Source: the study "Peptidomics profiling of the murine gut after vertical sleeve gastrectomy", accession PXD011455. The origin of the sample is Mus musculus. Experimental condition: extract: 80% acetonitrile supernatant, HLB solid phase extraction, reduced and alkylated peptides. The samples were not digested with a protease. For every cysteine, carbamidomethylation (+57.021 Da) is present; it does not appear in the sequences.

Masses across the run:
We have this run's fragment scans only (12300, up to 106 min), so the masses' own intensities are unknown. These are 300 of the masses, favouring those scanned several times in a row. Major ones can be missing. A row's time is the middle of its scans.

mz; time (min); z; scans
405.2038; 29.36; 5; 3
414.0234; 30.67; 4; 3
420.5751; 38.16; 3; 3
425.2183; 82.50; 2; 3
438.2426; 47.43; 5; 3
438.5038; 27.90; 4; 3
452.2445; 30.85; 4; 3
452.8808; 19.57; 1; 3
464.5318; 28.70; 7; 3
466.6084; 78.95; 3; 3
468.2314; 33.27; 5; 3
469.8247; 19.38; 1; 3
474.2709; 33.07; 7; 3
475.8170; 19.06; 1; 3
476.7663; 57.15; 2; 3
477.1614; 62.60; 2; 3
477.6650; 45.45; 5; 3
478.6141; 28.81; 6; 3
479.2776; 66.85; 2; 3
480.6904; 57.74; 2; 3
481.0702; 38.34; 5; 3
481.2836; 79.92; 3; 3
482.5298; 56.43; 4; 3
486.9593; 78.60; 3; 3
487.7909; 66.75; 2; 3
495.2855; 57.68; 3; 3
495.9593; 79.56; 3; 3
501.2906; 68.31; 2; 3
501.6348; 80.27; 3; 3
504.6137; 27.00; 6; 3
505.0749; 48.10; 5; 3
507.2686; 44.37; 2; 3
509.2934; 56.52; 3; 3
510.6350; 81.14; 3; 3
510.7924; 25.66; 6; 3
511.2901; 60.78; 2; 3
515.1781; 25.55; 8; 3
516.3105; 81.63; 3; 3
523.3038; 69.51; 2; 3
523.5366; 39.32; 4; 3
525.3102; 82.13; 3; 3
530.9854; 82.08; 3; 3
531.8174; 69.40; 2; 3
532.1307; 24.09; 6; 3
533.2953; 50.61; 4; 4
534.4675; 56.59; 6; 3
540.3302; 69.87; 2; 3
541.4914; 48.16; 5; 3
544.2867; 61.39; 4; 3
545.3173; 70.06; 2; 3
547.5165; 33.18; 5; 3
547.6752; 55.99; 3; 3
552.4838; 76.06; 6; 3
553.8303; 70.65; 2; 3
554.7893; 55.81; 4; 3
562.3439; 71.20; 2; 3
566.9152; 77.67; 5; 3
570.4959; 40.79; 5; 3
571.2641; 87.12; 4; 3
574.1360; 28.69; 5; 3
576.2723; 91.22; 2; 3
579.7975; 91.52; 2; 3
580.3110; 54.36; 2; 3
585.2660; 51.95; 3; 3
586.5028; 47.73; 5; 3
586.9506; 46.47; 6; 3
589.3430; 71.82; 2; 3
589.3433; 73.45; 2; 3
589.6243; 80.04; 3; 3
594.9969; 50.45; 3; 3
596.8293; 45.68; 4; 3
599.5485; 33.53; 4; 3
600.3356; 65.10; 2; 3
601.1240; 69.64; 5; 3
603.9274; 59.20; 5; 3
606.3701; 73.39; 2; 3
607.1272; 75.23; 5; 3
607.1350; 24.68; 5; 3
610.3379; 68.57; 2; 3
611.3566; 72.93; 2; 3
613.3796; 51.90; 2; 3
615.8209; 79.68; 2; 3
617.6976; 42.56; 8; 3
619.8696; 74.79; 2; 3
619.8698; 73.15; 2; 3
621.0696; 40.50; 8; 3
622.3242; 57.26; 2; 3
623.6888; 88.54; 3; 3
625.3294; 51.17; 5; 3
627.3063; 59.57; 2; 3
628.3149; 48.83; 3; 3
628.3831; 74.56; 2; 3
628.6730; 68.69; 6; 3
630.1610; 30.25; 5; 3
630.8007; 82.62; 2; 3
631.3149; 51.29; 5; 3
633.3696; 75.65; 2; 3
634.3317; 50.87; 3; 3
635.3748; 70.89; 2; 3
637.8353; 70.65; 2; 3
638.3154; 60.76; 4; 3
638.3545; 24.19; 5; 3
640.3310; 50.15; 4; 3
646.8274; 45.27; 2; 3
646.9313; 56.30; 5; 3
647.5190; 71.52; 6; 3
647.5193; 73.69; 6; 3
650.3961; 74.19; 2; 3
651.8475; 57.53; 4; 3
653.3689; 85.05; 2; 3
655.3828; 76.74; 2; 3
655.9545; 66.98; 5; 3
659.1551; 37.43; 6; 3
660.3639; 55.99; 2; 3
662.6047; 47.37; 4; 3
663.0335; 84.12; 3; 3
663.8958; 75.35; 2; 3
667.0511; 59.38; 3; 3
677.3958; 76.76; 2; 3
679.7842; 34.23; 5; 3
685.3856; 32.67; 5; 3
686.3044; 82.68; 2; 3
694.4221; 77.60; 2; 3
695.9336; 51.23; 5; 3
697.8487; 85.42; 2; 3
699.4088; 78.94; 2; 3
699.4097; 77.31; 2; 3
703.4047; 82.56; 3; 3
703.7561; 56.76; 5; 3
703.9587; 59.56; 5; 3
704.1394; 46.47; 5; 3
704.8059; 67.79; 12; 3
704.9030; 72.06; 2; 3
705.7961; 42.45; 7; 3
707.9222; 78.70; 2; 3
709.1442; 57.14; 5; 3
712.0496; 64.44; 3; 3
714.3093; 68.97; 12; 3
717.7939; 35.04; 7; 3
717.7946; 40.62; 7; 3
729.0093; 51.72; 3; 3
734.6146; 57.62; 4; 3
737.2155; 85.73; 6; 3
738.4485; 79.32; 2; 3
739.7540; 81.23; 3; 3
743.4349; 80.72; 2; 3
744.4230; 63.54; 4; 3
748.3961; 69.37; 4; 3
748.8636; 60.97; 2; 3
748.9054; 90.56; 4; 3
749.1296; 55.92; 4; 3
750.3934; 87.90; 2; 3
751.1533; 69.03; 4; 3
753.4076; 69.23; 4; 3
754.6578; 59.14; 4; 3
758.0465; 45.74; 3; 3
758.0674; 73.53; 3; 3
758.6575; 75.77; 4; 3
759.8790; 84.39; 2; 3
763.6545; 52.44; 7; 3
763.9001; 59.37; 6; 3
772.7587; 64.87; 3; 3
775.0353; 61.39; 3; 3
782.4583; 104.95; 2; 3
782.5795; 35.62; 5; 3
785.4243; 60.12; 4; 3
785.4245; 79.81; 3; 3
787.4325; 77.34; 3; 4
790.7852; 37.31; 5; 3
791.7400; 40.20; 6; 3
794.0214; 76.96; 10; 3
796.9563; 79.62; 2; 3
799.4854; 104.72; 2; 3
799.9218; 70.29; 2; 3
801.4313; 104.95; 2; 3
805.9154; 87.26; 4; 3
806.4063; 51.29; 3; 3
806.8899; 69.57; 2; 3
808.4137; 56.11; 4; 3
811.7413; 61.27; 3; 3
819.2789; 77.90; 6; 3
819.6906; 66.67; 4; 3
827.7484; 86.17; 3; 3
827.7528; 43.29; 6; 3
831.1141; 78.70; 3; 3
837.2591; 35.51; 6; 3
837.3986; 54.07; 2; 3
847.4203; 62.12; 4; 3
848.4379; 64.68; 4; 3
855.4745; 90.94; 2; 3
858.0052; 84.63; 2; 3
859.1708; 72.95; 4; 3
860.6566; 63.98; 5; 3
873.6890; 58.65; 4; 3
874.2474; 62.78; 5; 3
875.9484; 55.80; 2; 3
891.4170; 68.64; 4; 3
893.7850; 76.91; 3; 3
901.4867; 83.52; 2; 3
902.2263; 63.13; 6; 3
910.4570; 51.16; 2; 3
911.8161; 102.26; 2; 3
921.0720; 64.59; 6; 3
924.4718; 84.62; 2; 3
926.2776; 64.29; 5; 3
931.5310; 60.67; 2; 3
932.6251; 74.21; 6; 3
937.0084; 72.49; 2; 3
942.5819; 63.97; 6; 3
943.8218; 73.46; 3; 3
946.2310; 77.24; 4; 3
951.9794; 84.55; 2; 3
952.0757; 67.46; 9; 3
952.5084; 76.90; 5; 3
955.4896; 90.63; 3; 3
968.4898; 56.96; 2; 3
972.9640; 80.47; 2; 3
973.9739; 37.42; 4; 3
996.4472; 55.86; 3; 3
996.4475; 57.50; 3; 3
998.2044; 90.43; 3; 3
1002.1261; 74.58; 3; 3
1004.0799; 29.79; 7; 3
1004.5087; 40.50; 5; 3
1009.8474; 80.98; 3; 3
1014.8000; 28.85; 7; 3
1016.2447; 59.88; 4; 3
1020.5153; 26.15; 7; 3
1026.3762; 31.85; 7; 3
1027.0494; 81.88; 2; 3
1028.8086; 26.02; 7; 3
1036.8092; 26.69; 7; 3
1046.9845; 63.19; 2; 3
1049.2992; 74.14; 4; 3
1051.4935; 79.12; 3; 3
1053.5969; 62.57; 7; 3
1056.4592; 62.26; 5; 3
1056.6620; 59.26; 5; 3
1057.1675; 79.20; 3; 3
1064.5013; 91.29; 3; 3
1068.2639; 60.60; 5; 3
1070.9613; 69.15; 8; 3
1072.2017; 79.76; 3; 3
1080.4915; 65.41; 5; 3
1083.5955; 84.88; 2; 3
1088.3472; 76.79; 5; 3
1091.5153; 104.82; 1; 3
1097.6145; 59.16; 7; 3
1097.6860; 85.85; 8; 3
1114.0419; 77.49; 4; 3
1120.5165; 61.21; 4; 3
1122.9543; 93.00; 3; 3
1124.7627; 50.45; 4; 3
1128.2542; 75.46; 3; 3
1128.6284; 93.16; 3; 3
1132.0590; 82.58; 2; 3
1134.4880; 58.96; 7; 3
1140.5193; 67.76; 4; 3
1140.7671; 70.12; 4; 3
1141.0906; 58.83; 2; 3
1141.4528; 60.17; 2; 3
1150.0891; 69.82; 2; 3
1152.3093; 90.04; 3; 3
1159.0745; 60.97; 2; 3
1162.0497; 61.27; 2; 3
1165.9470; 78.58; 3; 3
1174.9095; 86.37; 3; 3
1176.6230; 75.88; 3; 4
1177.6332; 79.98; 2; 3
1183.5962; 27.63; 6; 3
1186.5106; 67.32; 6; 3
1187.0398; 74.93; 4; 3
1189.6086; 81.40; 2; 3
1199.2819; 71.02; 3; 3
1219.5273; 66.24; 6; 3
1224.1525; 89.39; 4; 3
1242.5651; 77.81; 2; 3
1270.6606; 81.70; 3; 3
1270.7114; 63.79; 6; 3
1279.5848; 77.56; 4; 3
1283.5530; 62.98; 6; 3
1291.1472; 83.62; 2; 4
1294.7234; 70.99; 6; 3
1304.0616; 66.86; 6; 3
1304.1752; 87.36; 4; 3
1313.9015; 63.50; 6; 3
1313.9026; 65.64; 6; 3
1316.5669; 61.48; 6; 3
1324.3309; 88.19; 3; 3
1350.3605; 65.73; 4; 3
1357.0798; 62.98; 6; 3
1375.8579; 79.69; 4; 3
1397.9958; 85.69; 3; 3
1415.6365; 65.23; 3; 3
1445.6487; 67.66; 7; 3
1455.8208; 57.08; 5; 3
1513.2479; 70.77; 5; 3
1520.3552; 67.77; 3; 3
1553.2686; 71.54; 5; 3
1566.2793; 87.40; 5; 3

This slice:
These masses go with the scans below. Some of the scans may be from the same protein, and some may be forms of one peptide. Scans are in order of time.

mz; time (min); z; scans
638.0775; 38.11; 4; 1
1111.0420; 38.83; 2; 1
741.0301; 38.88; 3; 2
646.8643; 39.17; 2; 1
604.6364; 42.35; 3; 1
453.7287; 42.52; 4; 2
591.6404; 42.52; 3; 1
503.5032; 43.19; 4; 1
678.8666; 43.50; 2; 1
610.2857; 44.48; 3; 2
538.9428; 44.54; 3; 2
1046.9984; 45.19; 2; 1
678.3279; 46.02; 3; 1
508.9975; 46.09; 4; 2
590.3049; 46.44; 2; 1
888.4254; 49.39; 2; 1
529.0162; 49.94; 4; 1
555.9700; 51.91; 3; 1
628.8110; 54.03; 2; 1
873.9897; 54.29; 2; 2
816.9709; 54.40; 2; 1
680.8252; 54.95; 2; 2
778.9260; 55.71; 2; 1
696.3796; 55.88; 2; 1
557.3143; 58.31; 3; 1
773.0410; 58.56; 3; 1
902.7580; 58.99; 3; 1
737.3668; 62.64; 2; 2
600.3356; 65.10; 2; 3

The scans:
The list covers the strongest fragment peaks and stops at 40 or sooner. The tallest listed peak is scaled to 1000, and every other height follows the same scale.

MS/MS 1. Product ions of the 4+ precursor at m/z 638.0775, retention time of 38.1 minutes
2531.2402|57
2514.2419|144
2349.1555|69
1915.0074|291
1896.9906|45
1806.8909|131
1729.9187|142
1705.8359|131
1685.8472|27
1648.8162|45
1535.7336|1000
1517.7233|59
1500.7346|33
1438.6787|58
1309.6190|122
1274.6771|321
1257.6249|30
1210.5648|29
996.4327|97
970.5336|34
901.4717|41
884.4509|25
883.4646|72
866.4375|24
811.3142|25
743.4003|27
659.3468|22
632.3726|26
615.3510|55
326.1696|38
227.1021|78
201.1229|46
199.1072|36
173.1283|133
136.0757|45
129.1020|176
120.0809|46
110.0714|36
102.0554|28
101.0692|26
Plausible peptides:
  SIKTNAQTGLPEVTIGKCSSNTDK (confidence 90%)
Protein: BPI fold-containing family A member 2 (Bpifa2, P07743)
Explained peaks: 101.0692 [imm Q]; 102.0554 [imm E]; 129.1020 [y1-18]; 173.1283 [a2]; 199.1072 [int(PE-28)]; 201.1229 [b2]; 227.1021 [int(PE)]; 326.1696 [int(PEV)]; 615.3510 [b6]; 743.4003 [b7]; 811.3142 [y7]; 883.4646 [b9-18]; 884.4509 [b9-17]; 901.4717 [b9]; 996.4327 [y9]; 1210.5648 [y11]; 1309.6190 [y12]; 1438.6787 [y13]; 1517.7233 [y14-18]; 1535.7336 [y14]; 1648.8162 [y15]; 1705.8359 [y16]; 1806.8909 [y17]; 2349.1555 [y22]

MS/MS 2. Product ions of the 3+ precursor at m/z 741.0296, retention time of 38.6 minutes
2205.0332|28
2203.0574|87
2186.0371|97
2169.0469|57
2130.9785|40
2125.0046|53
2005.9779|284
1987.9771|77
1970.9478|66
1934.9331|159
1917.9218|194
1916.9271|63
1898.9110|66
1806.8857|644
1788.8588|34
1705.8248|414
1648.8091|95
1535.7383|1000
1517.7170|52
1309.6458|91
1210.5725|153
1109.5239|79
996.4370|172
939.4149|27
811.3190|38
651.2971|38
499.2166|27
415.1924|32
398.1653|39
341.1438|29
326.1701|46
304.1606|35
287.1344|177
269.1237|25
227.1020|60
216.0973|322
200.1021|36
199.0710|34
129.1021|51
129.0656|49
Relative to scan 1, the neutral mass is about 328.21 Da lighter. The peaks in common include that scan's y7, y9, y11, y12, y14, y15, y16 and y17. Moved by the same mass: scan 1's b6 to 287.1344 (b3 here), b7 to 415.1924 (b4 here).
Plausible peptides:
  TNAQTGLPEVTIGKCSSNTDK (confidence 99%)
Protein: BPI fold-containing family A member 2 (Bpifa2, P07743)
Explained peaks: 129.1021 [y1-18]; 199.0710 [b2-17]; 200.1021 [int(AQ)]; 216.0973 [b2]; 227.1020 [int(PE)]; 269.1237 [b3-18]; 287.1344 [b3]; 326.1701 [int(PEV)]; 398.1653 [b4-17]; 415.1924 [b4]; 499.2166 [b5-17]; 651.2971 [y6]; 811.3190 [y7]; 939.4149 [y8]; 996.4370 [y9]; 1109.5239 [y10]; 1210.5725 [y11]; 1309.6458 [y12]; 1517.7170 [y14-18]; 1535.7383 [y14]; 1648.8091 [y15]; 1705.8248 [y16]; 1788.8588 [y17-18]; 1806.8857 [y17]; 1916.9271 [y18-18]; 1917.9218 [y18-17]; 1934.9331 [y18]; 1987.9771 [y19-18]; 2005.9779 [y19]

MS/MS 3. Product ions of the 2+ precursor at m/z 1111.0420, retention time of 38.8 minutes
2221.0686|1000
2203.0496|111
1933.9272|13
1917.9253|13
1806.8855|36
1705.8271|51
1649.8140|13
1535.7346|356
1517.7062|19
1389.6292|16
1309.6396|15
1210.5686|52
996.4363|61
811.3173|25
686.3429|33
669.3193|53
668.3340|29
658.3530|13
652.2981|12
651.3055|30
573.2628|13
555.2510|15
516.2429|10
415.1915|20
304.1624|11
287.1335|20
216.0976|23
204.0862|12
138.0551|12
Same neutral mass as scan 2, at another charge and at about the same time. Shared peaks include that scan's b4, y7, y9, y11, y12, y14, y16 and y17.
Plausible peptides:
  TNAQTGLPEVTIGKCSSNTDK (confidence 99%)
Protein: BPI fold-containing family A member 2 (Bpifa2, P07743)
Explained peaks: 216.0976 [b2]; 287.1335 [b3]; 415.1915 [b4]; 516.2429 [b5]; 555.2510 [b6-18]; 573.2628 [b6]; 658.3530 [a7]; 668.3340 [b7-18]; 669.3193 [b7-17]; 686.3429 [b7]; 811.3173 [y7]; 996.4363 [y9]; 1210.5686 [y11]; 1309.6396 [y12]; 1517.7062 [y14-18]; 1535.7346 [y14]; 1705.8271 [y16]; 1806.8855 [y17]; 1917.9253 [y18-17]; 2221.0686 [parent]

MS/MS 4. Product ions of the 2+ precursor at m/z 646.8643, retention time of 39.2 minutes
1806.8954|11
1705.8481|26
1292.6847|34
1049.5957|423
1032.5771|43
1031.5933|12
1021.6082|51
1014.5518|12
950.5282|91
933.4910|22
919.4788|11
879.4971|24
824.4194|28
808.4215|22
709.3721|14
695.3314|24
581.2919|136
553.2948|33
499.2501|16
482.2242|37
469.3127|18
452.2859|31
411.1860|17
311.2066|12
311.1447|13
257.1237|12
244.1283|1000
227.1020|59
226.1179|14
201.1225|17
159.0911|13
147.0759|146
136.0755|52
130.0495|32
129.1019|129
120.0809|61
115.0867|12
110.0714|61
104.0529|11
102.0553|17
Plausible peptides:
  KILNPPSEAVPQ (confidence 90%)
Protein: BPI fold-containing family A member 2 (Bpifa2, P07743)
Explained peaks: 102.0553 [imm E]; 130.0495 [y1-17]; 147.0759 [y1]; 226.1179 [y2-18]; 227.1020 [y2-17]; 244.1283 [y2]; 411.1860 [int(PPSE)]; 452.2859 [b4-17]; 469.3127 [b4]; 482.2242 [int(PPSEA)]; 581.2919 [int(PPSEAV)]; 824.4194 [y8]; 879.4971 [b8]; 950.5282 [b9]; 1021.6082 [a10]; 1031.5933 [b10-18]; 1032.5771 [b10-17]; 1049.5957 [b10]

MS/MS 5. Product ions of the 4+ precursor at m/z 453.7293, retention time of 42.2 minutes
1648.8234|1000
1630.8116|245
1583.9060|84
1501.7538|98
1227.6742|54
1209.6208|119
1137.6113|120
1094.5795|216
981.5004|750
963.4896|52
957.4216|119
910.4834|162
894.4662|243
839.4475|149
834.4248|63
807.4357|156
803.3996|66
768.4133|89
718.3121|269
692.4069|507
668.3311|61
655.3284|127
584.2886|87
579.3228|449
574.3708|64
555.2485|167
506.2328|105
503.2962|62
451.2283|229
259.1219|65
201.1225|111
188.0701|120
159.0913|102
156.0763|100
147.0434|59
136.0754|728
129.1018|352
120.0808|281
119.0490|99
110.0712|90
Plausible peptides:
  YGREPDLSSDIKERF (confidence 99%)
Protein: Major urinary protein 11 (Mup11, P04938) (or a close relative)
Explained peaks: 120.0808 [imm F]; 136.0754 [imm Y]; 201.1225 [int(LS)]; 451.2283 [y3]; 506.2328 [b4]; 579.3228 [y4]; 692.4069 [y5]; 718.3121 [b6]; 807.4357 [y6]; 894.4662 [y7]; 963.4896 [y8-18]; 981.5004 [y8]; 1094.5795 [y9]; 1630.8116 [y14-18]; 1648.8234 [y14]

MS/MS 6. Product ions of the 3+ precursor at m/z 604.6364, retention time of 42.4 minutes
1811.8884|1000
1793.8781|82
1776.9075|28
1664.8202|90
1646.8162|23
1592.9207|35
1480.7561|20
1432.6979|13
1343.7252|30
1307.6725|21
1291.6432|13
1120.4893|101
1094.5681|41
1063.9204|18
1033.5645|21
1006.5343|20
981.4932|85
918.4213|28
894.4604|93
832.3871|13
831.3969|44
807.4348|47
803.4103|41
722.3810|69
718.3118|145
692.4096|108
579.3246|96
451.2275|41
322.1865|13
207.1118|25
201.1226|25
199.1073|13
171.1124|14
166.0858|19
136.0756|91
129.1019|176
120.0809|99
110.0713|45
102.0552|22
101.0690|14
Same neutral mass as scan 5, at another charge and at about the same time. Recurring here: that scan's b6, y3, y4, y5, y6, y7, y8 and y9.
Plausible peptides:
  YGREPDLSSDIKERF (confidence 99%)
Protein: Major urinary protein 11 (Mup11, P04938) (or a close relative)
Explained peaks: 102.0552 [imm E]; 120.0809 [imm F]; 136.0756 [imm Y]; 166.0858 [y1]; 322.1865 [y2]; 451.2275 [y3]; 579.3246 [y4]; 692.4096 [y5]; 718.3118 [b6]; 807.4348 [y6]; 831.3969 [b7]; 894.4604 [y7]; 918.4213 [b8]; 981.4932 [y8]; 1094.5681 [y9]; 1120.4893 [b10]; 1646.8162 [b14]; 1811.8884 [parent]

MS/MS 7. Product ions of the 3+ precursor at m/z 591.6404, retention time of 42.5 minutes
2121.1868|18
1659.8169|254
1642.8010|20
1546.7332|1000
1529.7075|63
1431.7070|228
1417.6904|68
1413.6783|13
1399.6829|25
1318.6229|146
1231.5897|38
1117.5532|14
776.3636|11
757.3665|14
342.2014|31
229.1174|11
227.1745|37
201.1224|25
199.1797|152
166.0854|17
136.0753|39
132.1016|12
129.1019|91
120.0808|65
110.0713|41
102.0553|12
Plausible peptides:
  IIDLSNANRCLQARE (confidence 99%)
Protein: Major urinary protein 11 (Mup11, P04938) (or a close relative)
Explained peaks: 102.0553 [imm E]; 199.1797 [a2]; 201.1224 [int(LS)]; 227.1745 [b2]; 229.1174 [int(ID)]; 342.2014 [b3]; 776.3636 [y6]; 1117.5532 [y9]; 1231.5897 [y10]; 1318.6229 [y11]; 1431.7070 [y12]; 1529.7075 [y13-17]; 1546.7332 [y13]; 1642.8010 [y14-17]; 1659.8169 [y14]

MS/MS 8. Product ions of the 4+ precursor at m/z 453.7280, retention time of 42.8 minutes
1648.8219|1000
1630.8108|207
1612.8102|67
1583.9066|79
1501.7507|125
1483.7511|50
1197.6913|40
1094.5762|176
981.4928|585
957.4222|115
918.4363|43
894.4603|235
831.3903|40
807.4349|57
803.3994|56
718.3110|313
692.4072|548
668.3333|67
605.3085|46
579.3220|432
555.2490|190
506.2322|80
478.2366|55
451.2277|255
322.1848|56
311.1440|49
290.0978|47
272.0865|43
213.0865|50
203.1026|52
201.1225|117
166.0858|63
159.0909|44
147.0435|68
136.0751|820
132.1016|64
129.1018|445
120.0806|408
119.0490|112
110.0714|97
The same neutral mass as scan 6, at another charge and at about the same time. Recurring here: scan 6's y2, y3, y4, y5, y6, y7, y8 and y9.
Plausible peptides:
  YGREPDLSSDIKERF (confidence 99%)
Protein: Major urinary protein 11 (Mup11, P04938) (or a close relative)
Explained peaks: 120.0806 [imm F]; 136.0751 [imm Y]; 166.0858 [y1]; 201.1225 [int(LS)]; 213.0865 [int(PD)]; 272.0865 [int(SSD-18)]; 290.0978 [int(SSD)]; 322.1848 [y2]; 451.2277 [y3]; 478.2366 [a4]; 506.2322 [b4]; 579.3220 [y4]; 605.3085 [y10(2+)]; 692.4072 [y5]; 718.3110 [b6]; 803.3994 [a7]; 807.4349 [y6]; 831.3903 [b7]; 894.4603 [y7]; 918.4363 [b8]; 981.4928 [y8]; 1094.5762 [y9]; 1630.8108 [y14-18]; 1648.8219 [y14]

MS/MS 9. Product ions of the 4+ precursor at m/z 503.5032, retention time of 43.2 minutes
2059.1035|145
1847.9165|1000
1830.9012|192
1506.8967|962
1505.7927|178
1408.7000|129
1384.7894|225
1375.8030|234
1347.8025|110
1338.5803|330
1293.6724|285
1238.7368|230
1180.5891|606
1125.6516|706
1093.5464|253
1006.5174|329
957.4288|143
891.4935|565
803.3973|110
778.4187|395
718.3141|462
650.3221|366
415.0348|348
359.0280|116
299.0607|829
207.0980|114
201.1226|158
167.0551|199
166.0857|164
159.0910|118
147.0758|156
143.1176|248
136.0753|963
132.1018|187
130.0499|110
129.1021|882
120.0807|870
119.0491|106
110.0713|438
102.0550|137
Relative to scan 5, the neutral mass is about 199.10 Da heavier. Shared peaks include that scan's b6. Moved by the same mass: that scan's y3 to 650.3221 (y5 here), y4 to 778.4187 (y6 here), y5 to 891.4935 (y7 here), y6 to 1006.5174 (y8 here), y8 to 1180.5891 (y10 here).
Plausible peptides:
  YGREPDLSSDIKERFAQ (confidence 99%)
Protein: Major urinary protein 11 (Mup11, P04938) (or a close relative)
Explained peaks: 102.0550 [imm E]; 120.0807 [imm F]; 130.0499 [y1-17]; 136.0753 [imm Y]; 147.0758 [y1]; 201.1226 [int(LS)]; 650.3221 [y5]; 718.3141 [b6]; 778.4187 [y6]; 891.4935 [y7]; 1006.5174 [y8]; 1180.5891 [y10]; 1293.6724 [y11]; 1408.7000 [y12]; 1830.9012 [y16-17]; 1847.9165 [y16]

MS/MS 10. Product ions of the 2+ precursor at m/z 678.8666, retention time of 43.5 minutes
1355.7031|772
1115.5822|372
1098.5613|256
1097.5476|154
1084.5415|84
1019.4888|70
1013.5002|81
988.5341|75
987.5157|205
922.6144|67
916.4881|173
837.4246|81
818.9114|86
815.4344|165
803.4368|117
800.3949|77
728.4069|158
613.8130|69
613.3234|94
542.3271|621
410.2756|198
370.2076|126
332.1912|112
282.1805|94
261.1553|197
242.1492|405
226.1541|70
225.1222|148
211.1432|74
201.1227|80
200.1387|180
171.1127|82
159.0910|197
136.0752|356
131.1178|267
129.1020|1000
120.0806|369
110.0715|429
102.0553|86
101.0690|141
Plausible peptides:
  LQQATSWPLAKN (confidence 99%)
Protein: BPI fold-containing family A member 2 (Bpifa2, P07743)
Explained peaks: 159.0910 [imm W]; 225.1222 [b2-17]; 242.1492 [b2]; 261.1553 [y2]; 282.1805 [int(PLA)]; 332.1912 [y3]; 370.2076 [b3]; 410.2756 [int(PLAK)]; 542.3271 [y5]; 613.3234 [y11-18(2+)]; 613.8130 [y11-17(2+)]; 728.4069 [y6]; 815.4344 [y7]; 916.4881 [y8]; 987.5157 [y9]; 1098.5613 [y10-17]; 1115.5822 [y10]

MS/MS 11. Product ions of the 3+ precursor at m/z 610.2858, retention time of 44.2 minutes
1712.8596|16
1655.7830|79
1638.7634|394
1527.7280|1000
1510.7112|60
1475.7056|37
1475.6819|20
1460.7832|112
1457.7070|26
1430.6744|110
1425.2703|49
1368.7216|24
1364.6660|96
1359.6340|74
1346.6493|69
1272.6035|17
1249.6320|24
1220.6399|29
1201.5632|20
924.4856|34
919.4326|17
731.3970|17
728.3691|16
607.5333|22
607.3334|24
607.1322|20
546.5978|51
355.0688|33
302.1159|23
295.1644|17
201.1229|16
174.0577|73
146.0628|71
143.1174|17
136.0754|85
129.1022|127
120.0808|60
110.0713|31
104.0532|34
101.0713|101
Plausible peptides:
  (ac)-MQPASAKWYDRRDY (confidence 90%)
Protein: Prostaglandin E synthase 3 (Ptges3, Q9R0Q7)
Explained peaks: 101.0713 [imm Q]; 104.0532 [imm M]; 136.0754 [imm Y]; 146.0628 [a1]; 174.0577 [b1]; 302.1159 [b2]; 1201.5632 [y8]; 1272.6035 [y9]; 1359.6340 [y10]; 1430.6744 [y11]; 1510.7112 [y12-17]; 1527.7280 [y12]; 1638.7634 [y13-17]; 1655.7830 [y13]

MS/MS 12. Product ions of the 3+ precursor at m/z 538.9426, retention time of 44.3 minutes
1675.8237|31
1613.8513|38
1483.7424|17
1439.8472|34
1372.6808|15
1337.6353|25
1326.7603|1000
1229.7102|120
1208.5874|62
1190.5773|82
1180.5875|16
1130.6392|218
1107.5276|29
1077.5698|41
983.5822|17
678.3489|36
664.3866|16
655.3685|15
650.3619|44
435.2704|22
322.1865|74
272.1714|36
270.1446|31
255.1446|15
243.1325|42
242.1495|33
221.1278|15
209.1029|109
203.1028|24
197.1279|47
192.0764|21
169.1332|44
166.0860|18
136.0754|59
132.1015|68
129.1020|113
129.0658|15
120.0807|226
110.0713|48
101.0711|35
Plausible peptides:
  AHLINEKDGETFQL (confidence 99%)
Protein: Major urinary protein 11 (Mup11, P04938) (or a close relative)
Explained peaks: 101.0711 [imm Q]; 110.0713 [imm H]; 120.0807 [imm F]; 132.1015 [y1]; 209.1029 [b2]; 242.1495 [y2-18]; 243.1325 [y2-17]; 322.1865 [b3]; 435.2704 [b4]; 650.3619 [a6]; 678.3489 [b6]; 1180.5875 [a11]; 1190.5773 [b11-18]; 1208.5874 [b11]; 1337.6353 [b12-18]

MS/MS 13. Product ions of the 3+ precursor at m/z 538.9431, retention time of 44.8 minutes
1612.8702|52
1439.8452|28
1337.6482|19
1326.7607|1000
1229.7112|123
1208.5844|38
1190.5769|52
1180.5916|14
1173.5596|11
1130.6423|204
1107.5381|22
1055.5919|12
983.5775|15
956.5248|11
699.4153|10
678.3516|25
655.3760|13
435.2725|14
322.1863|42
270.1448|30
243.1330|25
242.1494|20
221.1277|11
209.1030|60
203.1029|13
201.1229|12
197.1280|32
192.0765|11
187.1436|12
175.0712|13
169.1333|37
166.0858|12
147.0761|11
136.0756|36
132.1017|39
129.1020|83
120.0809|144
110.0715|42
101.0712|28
Same precursor as scan 12. Shared peaks include that scan's b2, b3, b4, b6, b11 and y1.
Plausible peptides:
  AHLINEKDGETFQL (confidence 99%)
Protein: Major urinary protein 11 (Mup11, P04938) (or a close relative)
Explained peaks: 101.0712 [imm Q]; 110.0715 [imm H]; 120.0809 [imm F]; 132.1017 [y1]; 209.1030 [b2]; 242.1494 [y2-18]; 243.1330 [y2-17]; 322.1863 [b3]; 435.2725 [b4]; 678.3516 [b6]; 1107.5381 [b10]; 1180.5916 [a11]; 1190.5769 [b11-18]; 1208.5844 [b11]; 1337.6482 [b12-18]

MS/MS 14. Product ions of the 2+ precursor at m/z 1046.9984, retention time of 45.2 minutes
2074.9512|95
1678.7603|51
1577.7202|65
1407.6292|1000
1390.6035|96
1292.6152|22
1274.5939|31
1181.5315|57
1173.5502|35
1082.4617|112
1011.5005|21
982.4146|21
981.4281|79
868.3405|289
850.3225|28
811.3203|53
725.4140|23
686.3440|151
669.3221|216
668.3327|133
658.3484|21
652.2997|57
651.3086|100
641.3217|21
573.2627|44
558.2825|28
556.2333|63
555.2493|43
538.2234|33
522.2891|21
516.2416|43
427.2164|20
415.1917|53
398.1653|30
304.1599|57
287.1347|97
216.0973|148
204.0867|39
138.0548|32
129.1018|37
Against scan 2, the neutral mass is about 128.08 Da lighter. Recurring here: scan 2's b2, b3 and b4. Moved by the same mass: scan 2's y8 to 811.3203 (y7 here), y9 to 868.3405 (y8 here), y10 to 981.4281 (y9 here), y14 to 1407.6292 (y13 here), y16 to 1577.7202 (y15 here).
Plausible peptides:
  TNAQTGLPEVTIGKCSSNTD (confidence 99%)
Protein: BPI fold-containing family A member 2 (Bpifa2, P07743)
Explained peaks: 216.0973 [b2]; 287.1347 [b3]; 398.1653 [b4-17]; 415.1917 [b4]; 427.2164 [int(PEVT)]; 516.2416 [b5]; 555.2493 [b6-18]; 556.2333 [b6-17]; 573.2627 [b6]; 658.3484 [a7]; 668.3327 [b7-18]; 669.3221 [b7-17]; 686.3440 [b7]; 811.3203 [y7]; 850.3225 [y8-18]; 868.3405 [y8]; 981.4281 [y9]; 1011.5005 [b10]; 1082.4617 [y10]; 1181.5315 [y11]; 1390.6035 [y13-17]; 1407.6292 [y13]; 1577.7202 [y15]; 1678.7603 [y16]

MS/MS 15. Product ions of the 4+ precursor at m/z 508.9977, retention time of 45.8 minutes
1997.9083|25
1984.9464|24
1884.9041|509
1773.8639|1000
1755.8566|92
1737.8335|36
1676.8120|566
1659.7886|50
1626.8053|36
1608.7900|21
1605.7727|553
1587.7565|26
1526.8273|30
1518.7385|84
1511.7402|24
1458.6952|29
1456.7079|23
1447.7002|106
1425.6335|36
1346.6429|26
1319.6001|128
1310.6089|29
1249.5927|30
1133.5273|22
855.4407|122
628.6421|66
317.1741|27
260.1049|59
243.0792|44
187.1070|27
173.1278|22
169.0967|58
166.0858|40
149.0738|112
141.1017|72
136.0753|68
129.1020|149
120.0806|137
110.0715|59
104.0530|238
Plausible peptides:
  MQPASAKWYDRRDYVF (confidence 99%)
Protein: Prostaglandin E synthase 3 (Ptges3, Q9R0Q7)
Explained peaks: 104.0530 [imm M]; 120.0806 [imm F]; 136.0753 [imm Y]; 141.1017 [int(PA-28)]; 166.0858 [y1]; 169.0967 [int(PA)]; 243.0792 [b2-17]; 260.1049 [b2]; 855.4407 [y6]; 1133.5273 [y8]; 1319.6001 [y9]; 1447.7002 [y10]; 1518.7385 [y11]; 1587.7565 [b13-18]; 1605.7727 [b13]; 1659.7886 [y13-17]; 1676.8120 [y13]; 1755.8566 [y14-18]; 1773.8639 [y14]; 1884.9041 [y15-17]

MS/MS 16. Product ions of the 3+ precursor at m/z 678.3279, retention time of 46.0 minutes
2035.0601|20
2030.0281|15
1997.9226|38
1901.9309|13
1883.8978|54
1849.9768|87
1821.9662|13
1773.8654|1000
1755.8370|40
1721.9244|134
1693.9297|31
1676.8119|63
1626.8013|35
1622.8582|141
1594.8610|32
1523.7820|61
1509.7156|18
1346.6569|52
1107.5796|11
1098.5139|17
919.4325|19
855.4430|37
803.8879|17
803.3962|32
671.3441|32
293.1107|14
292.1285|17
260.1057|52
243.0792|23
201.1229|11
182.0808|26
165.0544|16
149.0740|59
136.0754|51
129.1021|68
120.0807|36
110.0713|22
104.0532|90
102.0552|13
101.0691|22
The same neutral mass as scan 15, at another charge and at about the same time. The peaks in common include that scan's b2, y6, y13 and y14.
Plausible peptides:
  MQPASAKWYDRRDYVF (confidence 90%)
Protein: Prostaglandin E synthase 3 (Ptges3, Q9R0Q7)
Explained peaks: 101.0691 [imm Q]; 104.0532 [imm M]; 120.0807 [imm F]; 136.0754 [imm Y]; 243.0792 [b2-17]; 260.1057 [b2]; 855.4430 [y6]; 1676.8119 [y13]; 1773.8654 [y14]; 1883.8978 [y15-18]; 1901.9309 [y15]

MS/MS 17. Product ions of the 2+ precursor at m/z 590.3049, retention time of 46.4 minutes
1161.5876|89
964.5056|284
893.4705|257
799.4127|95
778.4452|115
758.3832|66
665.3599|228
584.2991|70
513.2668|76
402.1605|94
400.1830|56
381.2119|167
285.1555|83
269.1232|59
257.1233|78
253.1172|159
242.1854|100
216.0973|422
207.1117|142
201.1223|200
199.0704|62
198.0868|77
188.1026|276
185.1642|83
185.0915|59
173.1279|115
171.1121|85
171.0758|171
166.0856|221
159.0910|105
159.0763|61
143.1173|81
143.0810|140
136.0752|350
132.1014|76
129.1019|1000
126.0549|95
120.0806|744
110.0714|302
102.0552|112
Plausible peptides:
  NTADLGNLKSF (confidence 99%)
Protein: BPI fold-containing family A member 2 (Bpifa2, P07743)
Explained peaks: 120.0806 [imm F]; 143.1173 [int(LG-28)]; 166.0856 [y1]; 171.1121 [int(LG)]; 188.1026 [a2]; 198.0868 [b2-18]; 199.0704 [b2-17]; 216.0973 [b2]; 242.1854 [int(LK)]; 253.1172 [y2]; 269.1232 [b3-18]; 285.1555 [int(LGN)]; 381.2119 [y3]; 400.1830 [int(DLGN)]; 402.1605 [b4]; 665.3599 [y6]; 778.4452 [y7]; 893.4705 [y8]; 964.5056 [y9]

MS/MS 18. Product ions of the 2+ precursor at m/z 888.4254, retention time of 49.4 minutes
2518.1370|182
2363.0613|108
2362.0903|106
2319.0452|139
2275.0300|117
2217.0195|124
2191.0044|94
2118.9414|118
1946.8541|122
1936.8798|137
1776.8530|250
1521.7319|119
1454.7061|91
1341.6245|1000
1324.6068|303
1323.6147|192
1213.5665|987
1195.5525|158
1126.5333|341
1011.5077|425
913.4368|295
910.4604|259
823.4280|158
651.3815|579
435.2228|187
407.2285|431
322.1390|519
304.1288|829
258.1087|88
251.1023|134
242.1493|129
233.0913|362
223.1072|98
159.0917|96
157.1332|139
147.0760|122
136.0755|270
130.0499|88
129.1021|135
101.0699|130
Plausible peptides:
  YSAIQSDTSGDYRTVL (confidence 99%)
Protein: Annexin A3 (Anxa3, O35639)
Explained peaks: 101.0699 [imm Q]; 136.0755 [imm Y]; 223.1072 [a2]; 233.0913 [b2-18]; 242.1493 [int(IQ)]; 251.1023 [b2]; 304.1288 [b3-18]; 322.1390 [b3]; 407.2285 [a4]; 435.2228 [b4]; 651.3815 [y5]; 823.4280 [y7]; 910.4604 [y8]; 1011.5077 [y9]; 1126.5333 [y10]; 1195.5525 [y11-18]; 1213.5665 [y11]; 1323.6147 [y12-18]; 1324.6068 [y12-17]; 1341.6245 [y12]; 1454.7061 [y13]

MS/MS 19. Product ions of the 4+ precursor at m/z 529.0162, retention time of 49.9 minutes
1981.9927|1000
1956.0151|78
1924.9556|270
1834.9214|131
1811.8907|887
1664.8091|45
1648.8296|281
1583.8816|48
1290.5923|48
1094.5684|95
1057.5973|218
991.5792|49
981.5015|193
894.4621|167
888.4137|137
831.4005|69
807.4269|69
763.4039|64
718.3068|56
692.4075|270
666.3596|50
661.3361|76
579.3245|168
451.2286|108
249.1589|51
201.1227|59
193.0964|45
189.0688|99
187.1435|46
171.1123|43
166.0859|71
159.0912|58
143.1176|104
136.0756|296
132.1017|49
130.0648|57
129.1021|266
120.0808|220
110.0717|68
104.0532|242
Compared with scan 5, the neutral mass is about 301.15 Da heavier. Shared peaks include that scan's y3, y4, y5, y6, y7, y8 and y14.
Plausible peptides:
  MGLYGREPDLSSDIKERF (confidence 99%)
Protein: Major urinary protein 11 (Mup11, P04938) (or a close relative)
Explained peaks: 104.0532 [imm M]; 120.0808 [imm F]; 136.0756 [imm Y]; 143.1176 [int(GL-28)]; 166.0859 [y1]; 171.1123 [int(GL)]; 189.0688 [b2]; 201.1227 [int(LS)]; 451.2286 [y3]; 579.3245 [y4]; 661.3361 [y17(3+)]; 692.4075 [y5]; 807.4269 [y6]; 894.4621 [y7]; 981.5015 [y8]; 1648.8296 [y14]; 1811.8907 [y15]; 1924.9556 [y16]; 1981.9927 [y17]

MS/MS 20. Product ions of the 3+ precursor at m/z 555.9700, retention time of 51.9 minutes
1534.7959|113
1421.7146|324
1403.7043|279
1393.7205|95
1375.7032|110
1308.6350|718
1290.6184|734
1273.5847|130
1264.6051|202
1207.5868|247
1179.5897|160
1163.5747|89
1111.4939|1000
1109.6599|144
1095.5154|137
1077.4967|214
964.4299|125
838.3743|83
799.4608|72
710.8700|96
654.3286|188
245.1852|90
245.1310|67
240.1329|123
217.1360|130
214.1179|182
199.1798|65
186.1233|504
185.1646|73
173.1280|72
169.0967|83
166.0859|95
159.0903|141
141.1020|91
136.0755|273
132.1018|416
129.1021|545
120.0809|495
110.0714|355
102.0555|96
Plausible peptides:
  NVEKINGEWHTIIL (confidence 90%)
Protein: Major urinary protein 11 (Mup11, P04938) (or a close relative)
Explained peaks: 102.0555 [imm E]; 110.0714 [imm H]; 132.1018 [y1]; 159.0903 [imm W]; 186.1233 [a2]; 214.1179 [b2]; 245.1852 [y2]; 1179.5897 [a10]; 1207.5868 [b10]; 1290.6184 [b11-18]; 1308.6350 [b11]; 1393.7205 [a12]; 1403.7043 [b12-18]; 1421.7146 [b12]; 1534.7959 [b13]

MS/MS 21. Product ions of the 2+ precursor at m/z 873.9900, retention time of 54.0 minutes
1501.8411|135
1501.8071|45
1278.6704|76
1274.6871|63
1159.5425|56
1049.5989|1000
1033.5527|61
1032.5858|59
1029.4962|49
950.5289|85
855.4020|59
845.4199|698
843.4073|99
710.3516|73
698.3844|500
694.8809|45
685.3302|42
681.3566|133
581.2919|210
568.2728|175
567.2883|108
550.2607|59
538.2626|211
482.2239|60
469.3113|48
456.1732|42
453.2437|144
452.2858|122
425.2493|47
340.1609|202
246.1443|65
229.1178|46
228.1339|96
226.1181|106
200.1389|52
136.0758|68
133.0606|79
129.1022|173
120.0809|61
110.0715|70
Relative to scan 4, this peptide measures about 454.25 Da heavier. Recurring here: scan 4's b4, b9 and b10. Shifted by that mass: that scan's y2 to 698.3844 (y6 here), y8 to 1278.6704 (y12 here).
Plausible peptides:
  KILNPPSEAVPQNLNL (confidence 90%)
Protein: BPI fold-containing family A member 2 (Bpifa2, P07743)
Explained peaks: 226.1181 [int(PQ)]; 228.1339 [y2-18]; 229.1178 [y2-17]; 246.1443 [y2]; 340.1609 [int(PQN)]; 452.2858 [b4-17]; 453.2437 [int(PQNL)]; 469.3113 [b4]; 482.2239 [int(PPSEA)]; 567.2883 [int(PQNLN)]; 581.2919 [int(PPSEAV)]; 681.3566 [y6-17]; 694.8809 [b13(2+)]; 698.3844 [y6]; 950.5289 [b9]; 1049.5989 [b10]; 1278.6704 [y12]; 1501.8411 [b14]

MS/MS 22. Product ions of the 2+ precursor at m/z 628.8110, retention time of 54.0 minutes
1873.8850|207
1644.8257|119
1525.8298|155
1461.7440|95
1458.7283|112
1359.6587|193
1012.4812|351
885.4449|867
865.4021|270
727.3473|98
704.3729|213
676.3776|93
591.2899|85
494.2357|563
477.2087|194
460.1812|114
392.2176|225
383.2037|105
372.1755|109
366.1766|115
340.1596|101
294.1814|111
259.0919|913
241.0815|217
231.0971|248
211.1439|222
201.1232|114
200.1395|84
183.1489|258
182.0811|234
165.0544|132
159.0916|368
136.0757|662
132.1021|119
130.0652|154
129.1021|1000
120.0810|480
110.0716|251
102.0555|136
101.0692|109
Plausible peptides:
  EEIPGPNQPLY (confidence 85%)
  none of these (confidence 15%)
Explained peaks: 101.0692 [imm Q]; 102.0555 [a1]; 136.0757 [imm Y]; 182.0811 [y1]; 231.0971 [a2]; 241.0815 [b2-18]; 259.0919 [b2]; 340.1596 [int(PNQ)]; 366.1766 [int(PGPN)]; 372.1755 [b3]; 392.2176 [y3]; 494.2357 [int(PGPNQ)]; 591.2899 [int(PGPNQP)]; 865.4021 [b8]; 885.4449 [y8]

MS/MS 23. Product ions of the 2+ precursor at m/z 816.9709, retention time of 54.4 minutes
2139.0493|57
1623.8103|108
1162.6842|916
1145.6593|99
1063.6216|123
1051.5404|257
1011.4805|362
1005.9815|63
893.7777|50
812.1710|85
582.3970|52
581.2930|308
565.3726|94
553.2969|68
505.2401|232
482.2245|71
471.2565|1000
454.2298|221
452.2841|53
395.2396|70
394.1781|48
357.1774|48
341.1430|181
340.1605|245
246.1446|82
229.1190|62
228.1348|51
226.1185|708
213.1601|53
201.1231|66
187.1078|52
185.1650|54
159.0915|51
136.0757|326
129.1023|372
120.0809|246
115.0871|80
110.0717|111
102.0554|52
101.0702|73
Plausible peptides:
  LKILNPPSEAVPQNL (confidence 90%)
Protein: BPI fold-containing family A member 2 (Bpifa2, P07743)
Explained peaks: 101.0702 [imm Q]; 102.0554 [imm E]; 226.1185 [int(PQ)]; 228.1348 [y2-18]; 229.1190 [y2-17]; 246.1446 [y2]; 340.1605 [int(PQN)]; 357.1774 [y3-17]; 454.2298 [y4-17]; 471.2565 [y4]; 482.2245 [int(PPSEA)]; 553.2969 [y5-17]; 565.3726 [b5-17]; 581.2930 [int(PPSEAV)]; 582.3970 [b5]; 1051.5404 [y10]; 1063.6216 [b10]; 1145.6593 [b11-17]; 1162.6842 [b11]

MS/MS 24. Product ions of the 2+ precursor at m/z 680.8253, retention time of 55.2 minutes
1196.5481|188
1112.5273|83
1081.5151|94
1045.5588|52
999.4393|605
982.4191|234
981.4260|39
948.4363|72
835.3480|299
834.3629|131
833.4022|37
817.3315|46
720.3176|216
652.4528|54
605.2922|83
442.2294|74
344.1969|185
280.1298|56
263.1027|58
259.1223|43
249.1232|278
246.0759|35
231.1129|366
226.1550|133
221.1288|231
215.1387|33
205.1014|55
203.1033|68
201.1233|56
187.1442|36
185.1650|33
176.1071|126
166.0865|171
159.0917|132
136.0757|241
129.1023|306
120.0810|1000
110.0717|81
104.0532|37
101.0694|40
Plausible peptides:
  FTIPKTDYDNF (confidence 90%)
Protein: Major urinary protein 11 (Mup11, P04938) (or a close relative)
Explained peaks: 120.0810 [imm F]; 136.0757 [imm Y]; 166.0865 [y1]; 187.1442 [int(TI-28)]; 215.1387 [int(TI)]; 221.1288 [a2]; 226.1550 [int(PK)]; 231.1129 [b2-18]; 249.1232 [b2]; 263.1027 [y2-17]; 280.1298 [y2]; 344.1969 [b3-18]; 442.2294 [int(PKTD)]; 605.2922 [int(PKTDY)]; 720.3176 [int(PKTDYD)]; 981.4260 [y8-18]; 982.4191 [y8-17]; 999.4393 [y8]; 1081.5151 [b9]; 1112.5273 [y9]; 1196.5481 [y10-17]

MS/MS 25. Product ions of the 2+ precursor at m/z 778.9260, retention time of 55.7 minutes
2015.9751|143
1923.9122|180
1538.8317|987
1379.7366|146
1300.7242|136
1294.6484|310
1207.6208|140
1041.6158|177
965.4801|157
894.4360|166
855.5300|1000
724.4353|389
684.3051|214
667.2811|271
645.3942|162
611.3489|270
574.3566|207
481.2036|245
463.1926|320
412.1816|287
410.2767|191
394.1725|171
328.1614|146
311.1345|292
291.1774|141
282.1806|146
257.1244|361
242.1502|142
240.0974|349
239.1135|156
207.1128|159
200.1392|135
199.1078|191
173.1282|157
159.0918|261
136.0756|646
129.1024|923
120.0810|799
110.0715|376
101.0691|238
Plausible peptides:
  QQATSWPLAKNSIL (confidence 90%)
Protein: BPI fold-containing family A member 2 (Bpifa2, P07743)
Explained peaks: 101.0691 [a1]; 159.0918 [imm W]; 200.1392 [int(AK)]; 239.1135 [b2-18]; 240.0974 [b2-17]; 257.1244 [b2]; 282.1806 [int(PLA)]; 311.1345 [b3-17]; 328.1614 [b3]; 410.2767 [int(PLAK)]; 412.1816 [b4-17]; 574.3566 [y5]; 611.3489 [int(PLAKNS)]; 645.3942 [y6]; 684.3051 [b6-18]; 855.5300 [y8]; 965.4801 [b9-18]; 1041.6158 [y9]; 1207.6208 [b11-18]; 1294.6484 [b12-18]; 1300.7242 [y12]

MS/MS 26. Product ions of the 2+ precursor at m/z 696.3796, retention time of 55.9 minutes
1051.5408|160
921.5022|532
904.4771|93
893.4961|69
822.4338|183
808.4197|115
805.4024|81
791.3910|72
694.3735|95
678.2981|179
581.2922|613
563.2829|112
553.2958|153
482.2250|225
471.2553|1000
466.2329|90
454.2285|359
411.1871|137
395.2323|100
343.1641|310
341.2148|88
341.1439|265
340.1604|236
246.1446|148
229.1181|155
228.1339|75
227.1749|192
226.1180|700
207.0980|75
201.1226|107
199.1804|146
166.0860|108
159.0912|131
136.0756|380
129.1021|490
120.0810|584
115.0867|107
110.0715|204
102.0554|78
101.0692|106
Relative to scan 23, this peptide measures about 241.18 Da lighter. Shared peaks include scan 23's y2, y4 and y10. Moved by the same mass: scan 23's b5 to 341.2148 (b3 here), b10 to 822.4338 (b8 here), b11 to 921.5022 (b9 here).
Plausible peptides:
  ILNPPSEAVPQNL (confidence 90%)
Protein: BPI fold-containing family A member 2 (Bpifa2, P07743)
Explained peaks: 101.0692 [imm Q]; 102.0554 [imm E]; 199.1804 [a2]; 227.1749 [b2]; 228.1339 [y2-18]; 229.1181 [y2-17]; 246.1446 [y2]; 340.1604 [int(PQN)]; 341.2148 [b3]; 411.1871 [int(PPSE)]; 454.2285 [y4-17]; 471.2553 [y4]; 482.2250 [int(PPSEA)]; 553.2958 [y5-17]; 581.2922 [int(PPSEAV)]; 805.4024 [b8-17]; 822.4338 [b8]; 904.4771 [b9-17]; 921.5022 [b9]; 1051.5408 [y10]

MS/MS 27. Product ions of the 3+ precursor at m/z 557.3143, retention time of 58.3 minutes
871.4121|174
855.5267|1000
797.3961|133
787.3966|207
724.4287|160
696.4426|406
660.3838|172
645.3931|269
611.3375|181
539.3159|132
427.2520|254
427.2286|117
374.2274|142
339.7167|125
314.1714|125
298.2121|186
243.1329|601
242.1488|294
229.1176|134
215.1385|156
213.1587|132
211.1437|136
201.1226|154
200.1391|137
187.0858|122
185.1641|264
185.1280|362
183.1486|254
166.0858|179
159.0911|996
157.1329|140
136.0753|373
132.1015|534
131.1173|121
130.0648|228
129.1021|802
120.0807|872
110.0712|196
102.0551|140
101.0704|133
Against scan 10, the neutral mass is about 313.20 Da heavier. The peaks in common include scan 10's b2. Shifted by that mass: scan 10's y3 to 645.3931 (y6 here), y5 to 855.5267 (y8 here).
Plausible peptides:
  LQQATSWPLAKNSIL (confidence 90%)
Protein: BPI fold-containing family A member 2 (Bpifa2, P07743)
Explained peaks: 101.0704 [imm Q]; 132.1015 [y1]; 159.0911 [imm W]; 242.1488 [b2]; 645.3931 [y6]; 797.3961 [b7-18]; 855.5267 [y8]

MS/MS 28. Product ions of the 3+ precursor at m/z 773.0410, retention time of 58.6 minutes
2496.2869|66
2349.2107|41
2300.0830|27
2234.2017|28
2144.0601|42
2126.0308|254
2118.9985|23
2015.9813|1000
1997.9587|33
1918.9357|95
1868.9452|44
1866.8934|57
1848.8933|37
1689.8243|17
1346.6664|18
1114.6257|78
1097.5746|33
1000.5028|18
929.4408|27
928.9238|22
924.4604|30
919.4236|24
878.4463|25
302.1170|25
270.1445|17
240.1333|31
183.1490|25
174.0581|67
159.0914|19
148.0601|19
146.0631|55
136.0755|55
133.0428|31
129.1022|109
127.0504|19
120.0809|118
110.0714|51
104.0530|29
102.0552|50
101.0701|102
Compared with scan 11, this peptide measures about 488.27 Da heavier. Shared peaks include that scan's b1 and b2. Shifted by that mass: scan 11's y8 to 1689.8243 (y12 here), y11 to 1918.9357 (y15 here), y12 to 2015.9813 (y16 here), y13 to 2144.0601 (y17 here).
Plausible peptides:
  (ac)-MQPASAKWYDRRDYVFIE (confidence 90%)
Protein: Prostaglandin E synthase 3 (Ptges3, Q9R0Q7)
Explained peaks: 101.0701 [imm Q]; 102.0552 [imm E]; 104.0530 [imm M]; 120.0809 [imm F]; 136.0755 [imm Y]; 146.0631 [a1]; 148.0601 [y1]; 159.0914 [imm W]; 174.0581 [b1]; 302.1170 [b2]; 924.4604 [y14(2+)]; 1097.5746 [y8]; 1689.8243 [y12]; 1918.9357 [y15]; 1997.9587 [y16-18]; 2015.9813 [y16]; 2126.0308 [y17-18]; 2144.0601 [y17]

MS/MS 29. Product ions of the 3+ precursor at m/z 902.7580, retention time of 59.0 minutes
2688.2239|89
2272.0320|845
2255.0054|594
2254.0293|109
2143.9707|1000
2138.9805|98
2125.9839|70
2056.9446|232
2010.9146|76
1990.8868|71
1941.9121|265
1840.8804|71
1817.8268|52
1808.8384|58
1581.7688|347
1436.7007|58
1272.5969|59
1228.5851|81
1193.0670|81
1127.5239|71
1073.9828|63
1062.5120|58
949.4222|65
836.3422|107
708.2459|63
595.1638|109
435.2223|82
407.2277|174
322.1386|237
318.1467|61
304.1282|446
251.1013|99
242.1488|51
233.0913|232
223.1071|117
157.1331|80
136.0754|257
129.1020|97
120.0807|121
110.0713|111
Against scan 18, this peptide measures about 930.42 Da heavier. Recurring here: that scan's b2, b3 and b4. Shifted by that mass: that scan's y8 to 1840.8804 (y16 here), y9 to 1941.9121 (y17 here), y10 to 2056.9446 (y18 here), y11 to 2143.9707 (y19 here), y12 to 2272.0320 (y20 here).
Plausible peptides:
  YSAIQSDTSGDYRTVLLKICGEDD (confidence 99%)
Protein: Annexin A3 (Anxa3, O35639)
Explained peaks: 136.0754 [imm Y]; 223.1071 [a2]; 233.0913 [b2-18]; 242.1488 [int(IQ)]; 251.1013 [b2]; 304.1282 [b3-18]; 322.1386 [b3]; 407.2277 [a4]; 435.2223 [b4]; 595.1638 [y5]; 708.2459 [y6]; 836.3422 [y7]; 949.4222 [y8]; 1062.5120 [y9]; 1127.5239 [y20-18(2+)]; 1193.0670 [y21(2+)]; 1228.5851 [y22(2+)]; 1840.8804 [y16]; 1941.9121 [y17]; 2056.9446 [y18]; 2143.9707 [y19]; 2254.0293 [y20-18]; 2255.0054 [y20-17]; 2272.0320 [y20]

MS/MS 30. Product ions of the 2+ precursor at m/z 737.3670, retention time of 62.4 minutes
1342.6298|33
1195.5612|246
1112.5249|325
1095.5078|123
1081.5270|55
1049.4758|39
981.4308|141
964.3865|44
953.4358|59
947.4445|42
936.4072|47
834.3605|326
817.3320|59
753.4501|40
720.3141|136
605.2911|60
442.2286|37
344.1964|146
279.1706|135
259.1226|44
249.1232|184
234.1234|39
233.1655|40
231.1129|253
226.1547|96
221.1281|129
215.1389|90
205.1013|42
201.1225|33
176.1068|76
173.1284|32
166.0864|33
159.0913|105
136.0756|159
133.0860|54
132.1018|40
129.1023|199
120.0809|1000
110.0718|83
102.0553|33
Compared with scan 24, the neutral mass is about 113.08 Da heavier. Recurring here: scan 24's b2 and b9. Shifted by that mass: scan 24's y1 to 279.1706 (y2 here), y8 to 1112.5249 (y9 here).
Plausible peptides:
  FTIPKTDYDNFL (confidence 90%)
Protein: Major urinary protein 11 (Mup11, P04938) (or a close relative)
Explained peaks: 120.0809 [imm F]; 132.1018 [y1]; 136.0756 [imm Y]; 215.1389 [int(TI)]; 221.1281 [a2]; 226.1547 [int(PK)]; 231.1129 [b2-18]; 249.1232 [b2]; 279.1706 [y2]; 344.1964 [b3-18]; 442.2286 [int(PKTD)]; 605.2911 [int(PKTDY)]; 720.3141 [int(PKTDYD)]; 1081.5270 [b9]; 1095.5078 [y9-17]; 1112.5249 [y9]; 1195.5612 [b10]; 1342.6298 [b11]

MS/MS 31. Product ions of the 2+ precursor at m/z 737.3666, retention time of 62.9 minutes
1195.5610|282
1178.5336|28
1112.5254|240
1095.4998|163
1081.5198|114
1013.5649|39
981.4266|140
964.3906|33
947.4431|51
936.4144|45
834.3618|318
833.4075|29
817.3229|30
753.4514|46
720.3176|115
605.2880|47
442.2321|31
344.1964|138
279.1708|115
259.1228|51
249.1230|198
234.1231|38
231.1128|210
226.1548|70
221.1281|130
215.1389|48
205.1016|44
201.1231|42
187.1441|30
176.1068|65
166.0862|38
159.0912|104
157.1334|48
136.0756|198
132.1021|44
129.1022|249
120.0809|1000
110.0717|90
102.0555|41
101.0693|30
The same precursor as scan 30. The peaks in common include scan 30's b2, b9, b10, y1, y2 and y9.
Plausible peptides:
  FTIPKTDYDNFL (confidence 90%)
Protein: Major urinary protein 11 (Mup11, P04938) (or a close relative)
Explained peaks: 120.0809 [imm F]; 132.1021 [y1]; 136.0756 [imm Y]; 187.1441 [int(TI-28)]; 215.1389 [int(TI)]; 221.1281 [a2]; 226.1548 [int(PK)]; 231.1128 [b2-18]; 249.1230 [b2]; 279.1708 [y2]; 344.1964 [b3-18]; 442.2321 [int(PKTD)]; 720.3176 [int(PKTDYD)]; 1081.5198 [b9]; 1095.4998 [y9-17]; 1112.5254 [y9]; 1178.5336 [b10-17]; 1195.5610 [b10]

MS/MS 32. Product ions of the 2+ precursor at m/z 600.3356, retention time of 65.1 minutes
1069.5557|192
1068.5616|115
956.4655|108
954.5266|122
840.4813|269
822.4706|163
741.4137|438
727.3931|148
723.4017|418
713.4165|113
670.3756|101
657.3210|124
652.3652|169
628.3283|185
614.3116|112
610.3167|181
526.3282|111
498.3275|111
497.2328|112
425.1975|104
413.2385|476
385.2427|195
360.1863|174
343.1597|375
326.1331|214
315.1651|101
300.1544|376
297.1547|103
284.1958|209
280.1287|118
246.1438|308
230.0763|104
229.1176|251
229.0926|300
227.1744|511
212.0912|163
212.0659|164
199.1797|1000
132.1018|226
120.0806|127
Plausible peptides:
  LLGELGSAVNNL (confidence 99%)
Protein: BPI fold-containing family A member 2 (Bpifa2, P07743)
Explained peaks: 132.1018 [y1]; 199.1797 [a2]; 227.1744 [b2]; 229.0926 [int(NN)]; 229.1176 [y2-17]; 246.1438 [y2]; 284.1958 [b3]; 300.1544 [int(LGE)]; 315.1651 [int(GSAV)]; 343.1597 [y3-17]; 360.1863 [y3]; 385.2427 [a4]; 413.2385 [b4]; 498.3275 [a5]; 526.3282 [b5]; 652.3652 [b7-18]; 657.3210 [y7-17]; 670.3756 [b7]; 713.4165 [a8]; 723.4017 [b8-18]; 741.4137 [b8]; 822.4706 [b9-18]; 840.4813 [b9]; 954.5266 [b10]; 956.4655 [y10-17]; 1068.5616 [b11]; 1069.5557 [y11-17]

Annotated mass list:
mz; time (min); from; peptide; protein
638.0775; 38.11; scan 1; SIKTNAQTGLPEVTIGKCSSNTDK; Bpifa2
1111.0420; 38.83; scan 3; TNAQTGLPEVTIGKCSSNTDK; Bpifa2
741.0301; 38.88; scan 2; TNAQTGLPEVTIGKCSSNTDK; Bpifa2
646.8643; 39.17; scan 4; KILNPPSEAVPQ; Bpifa2
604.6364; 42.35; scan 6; YGREPDLSSDIKERF; Mup11 (or a close relative)
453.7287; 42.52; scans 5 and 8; YGREPDLSSDIKERF; Mup11 (or a close relative)
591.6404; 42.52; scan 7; IIDLSNANRCLQARE; Mup11 (or a close relative)
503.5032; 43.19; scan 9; YGREPDLSSDIKERFAQ; Mup11 (or a close relative)
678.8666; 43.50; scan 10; LQQATSWPLAKN; Bpifa2
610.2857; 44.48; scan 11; (ac)-MQPASAKWYDRRDY; Ptges3
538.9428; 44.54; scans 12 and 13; AHLINEKDGETFQL; Mup11 (or a close relative)
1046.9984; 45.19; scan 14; TNAQTGLPEVTIGKCSSNTD; Bpifa2
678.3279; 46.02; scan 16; MQPASAKWYDRRDYVF; Ptges3
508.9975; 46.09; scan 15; MQPASAKWYDRRDYVF; Ptges3
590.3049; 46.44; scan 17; NTADLGNLKSF; Bpifa2
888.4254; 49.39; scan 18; YSAIQSDTSGDYRTVL; Anxa3
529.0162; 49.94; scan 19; MGLYGREPDLSSDIKERF; Mup11 (or a close relative)
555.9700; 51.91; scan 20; NVEKINGEWHTIIL; Mup11 (or a close relative)
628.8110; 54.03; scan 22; EEIPGPNQPLY; -
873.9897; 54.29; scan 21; KILNPPSEAVPQNLNL; Bpifa2
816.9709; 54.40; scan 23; LKILNPPSEAVPQNL; Bpifa2
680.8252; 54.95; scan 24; FTIPKTDYDNF; Mup11 (or a close relative)
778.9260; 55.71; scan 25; QQATSWPLAKNSIL; Bpifa2
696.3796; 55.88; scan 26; ILNPPSEAVPQNL; Bpifa2
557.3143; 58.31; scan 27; LQQATSWPLAKNSIL; Bpifa2
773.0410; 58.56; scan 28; (ac)-MQPASAKWYDRRDYVFIE; Ptges3
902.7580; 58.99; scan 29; YSAIQSDTSGDYRTVLLKICGEDD; Anxa3
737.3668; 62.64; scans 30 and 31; FTIPKTDYDNFL; Mup11 (or a close relative)
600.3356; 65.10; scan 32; LLGELGSAVNNL; Bpifa2

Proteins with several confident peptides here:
- Scans 1, 2, 3, 4, 10, 14, 17, 21, 23, 25, 26, 27 and 32: 12 peptides of BPI fold-containing family A member 2 (Bpifa2, P07743). These scans cover residues 21-48, 53-67, 71-81 and 144-167 of its 235 residues.
- Scans 5, 6, 7, 8, 9, 12, 13, 19, 20, 24, 30 and 31: 8 peptides of Major urinary protein 11 (Mup11, P04938). These scans cover residues 30-43, 109-120, 122-155 and 167-181 of its 181 residues. Each could also come from a close relative.
- Scans 11, 15, 16 and 28: 3 peptides of Prostaglandin E synthase 3 (Ptges3, Q9R0Q7). These scans cover residues 1-18 of its 160 residues.
- Scans 18 and 29: 2 peptides of Annexin A3 (Anxa3, O35639). These scans cover residues 300-323 of its 323 residues.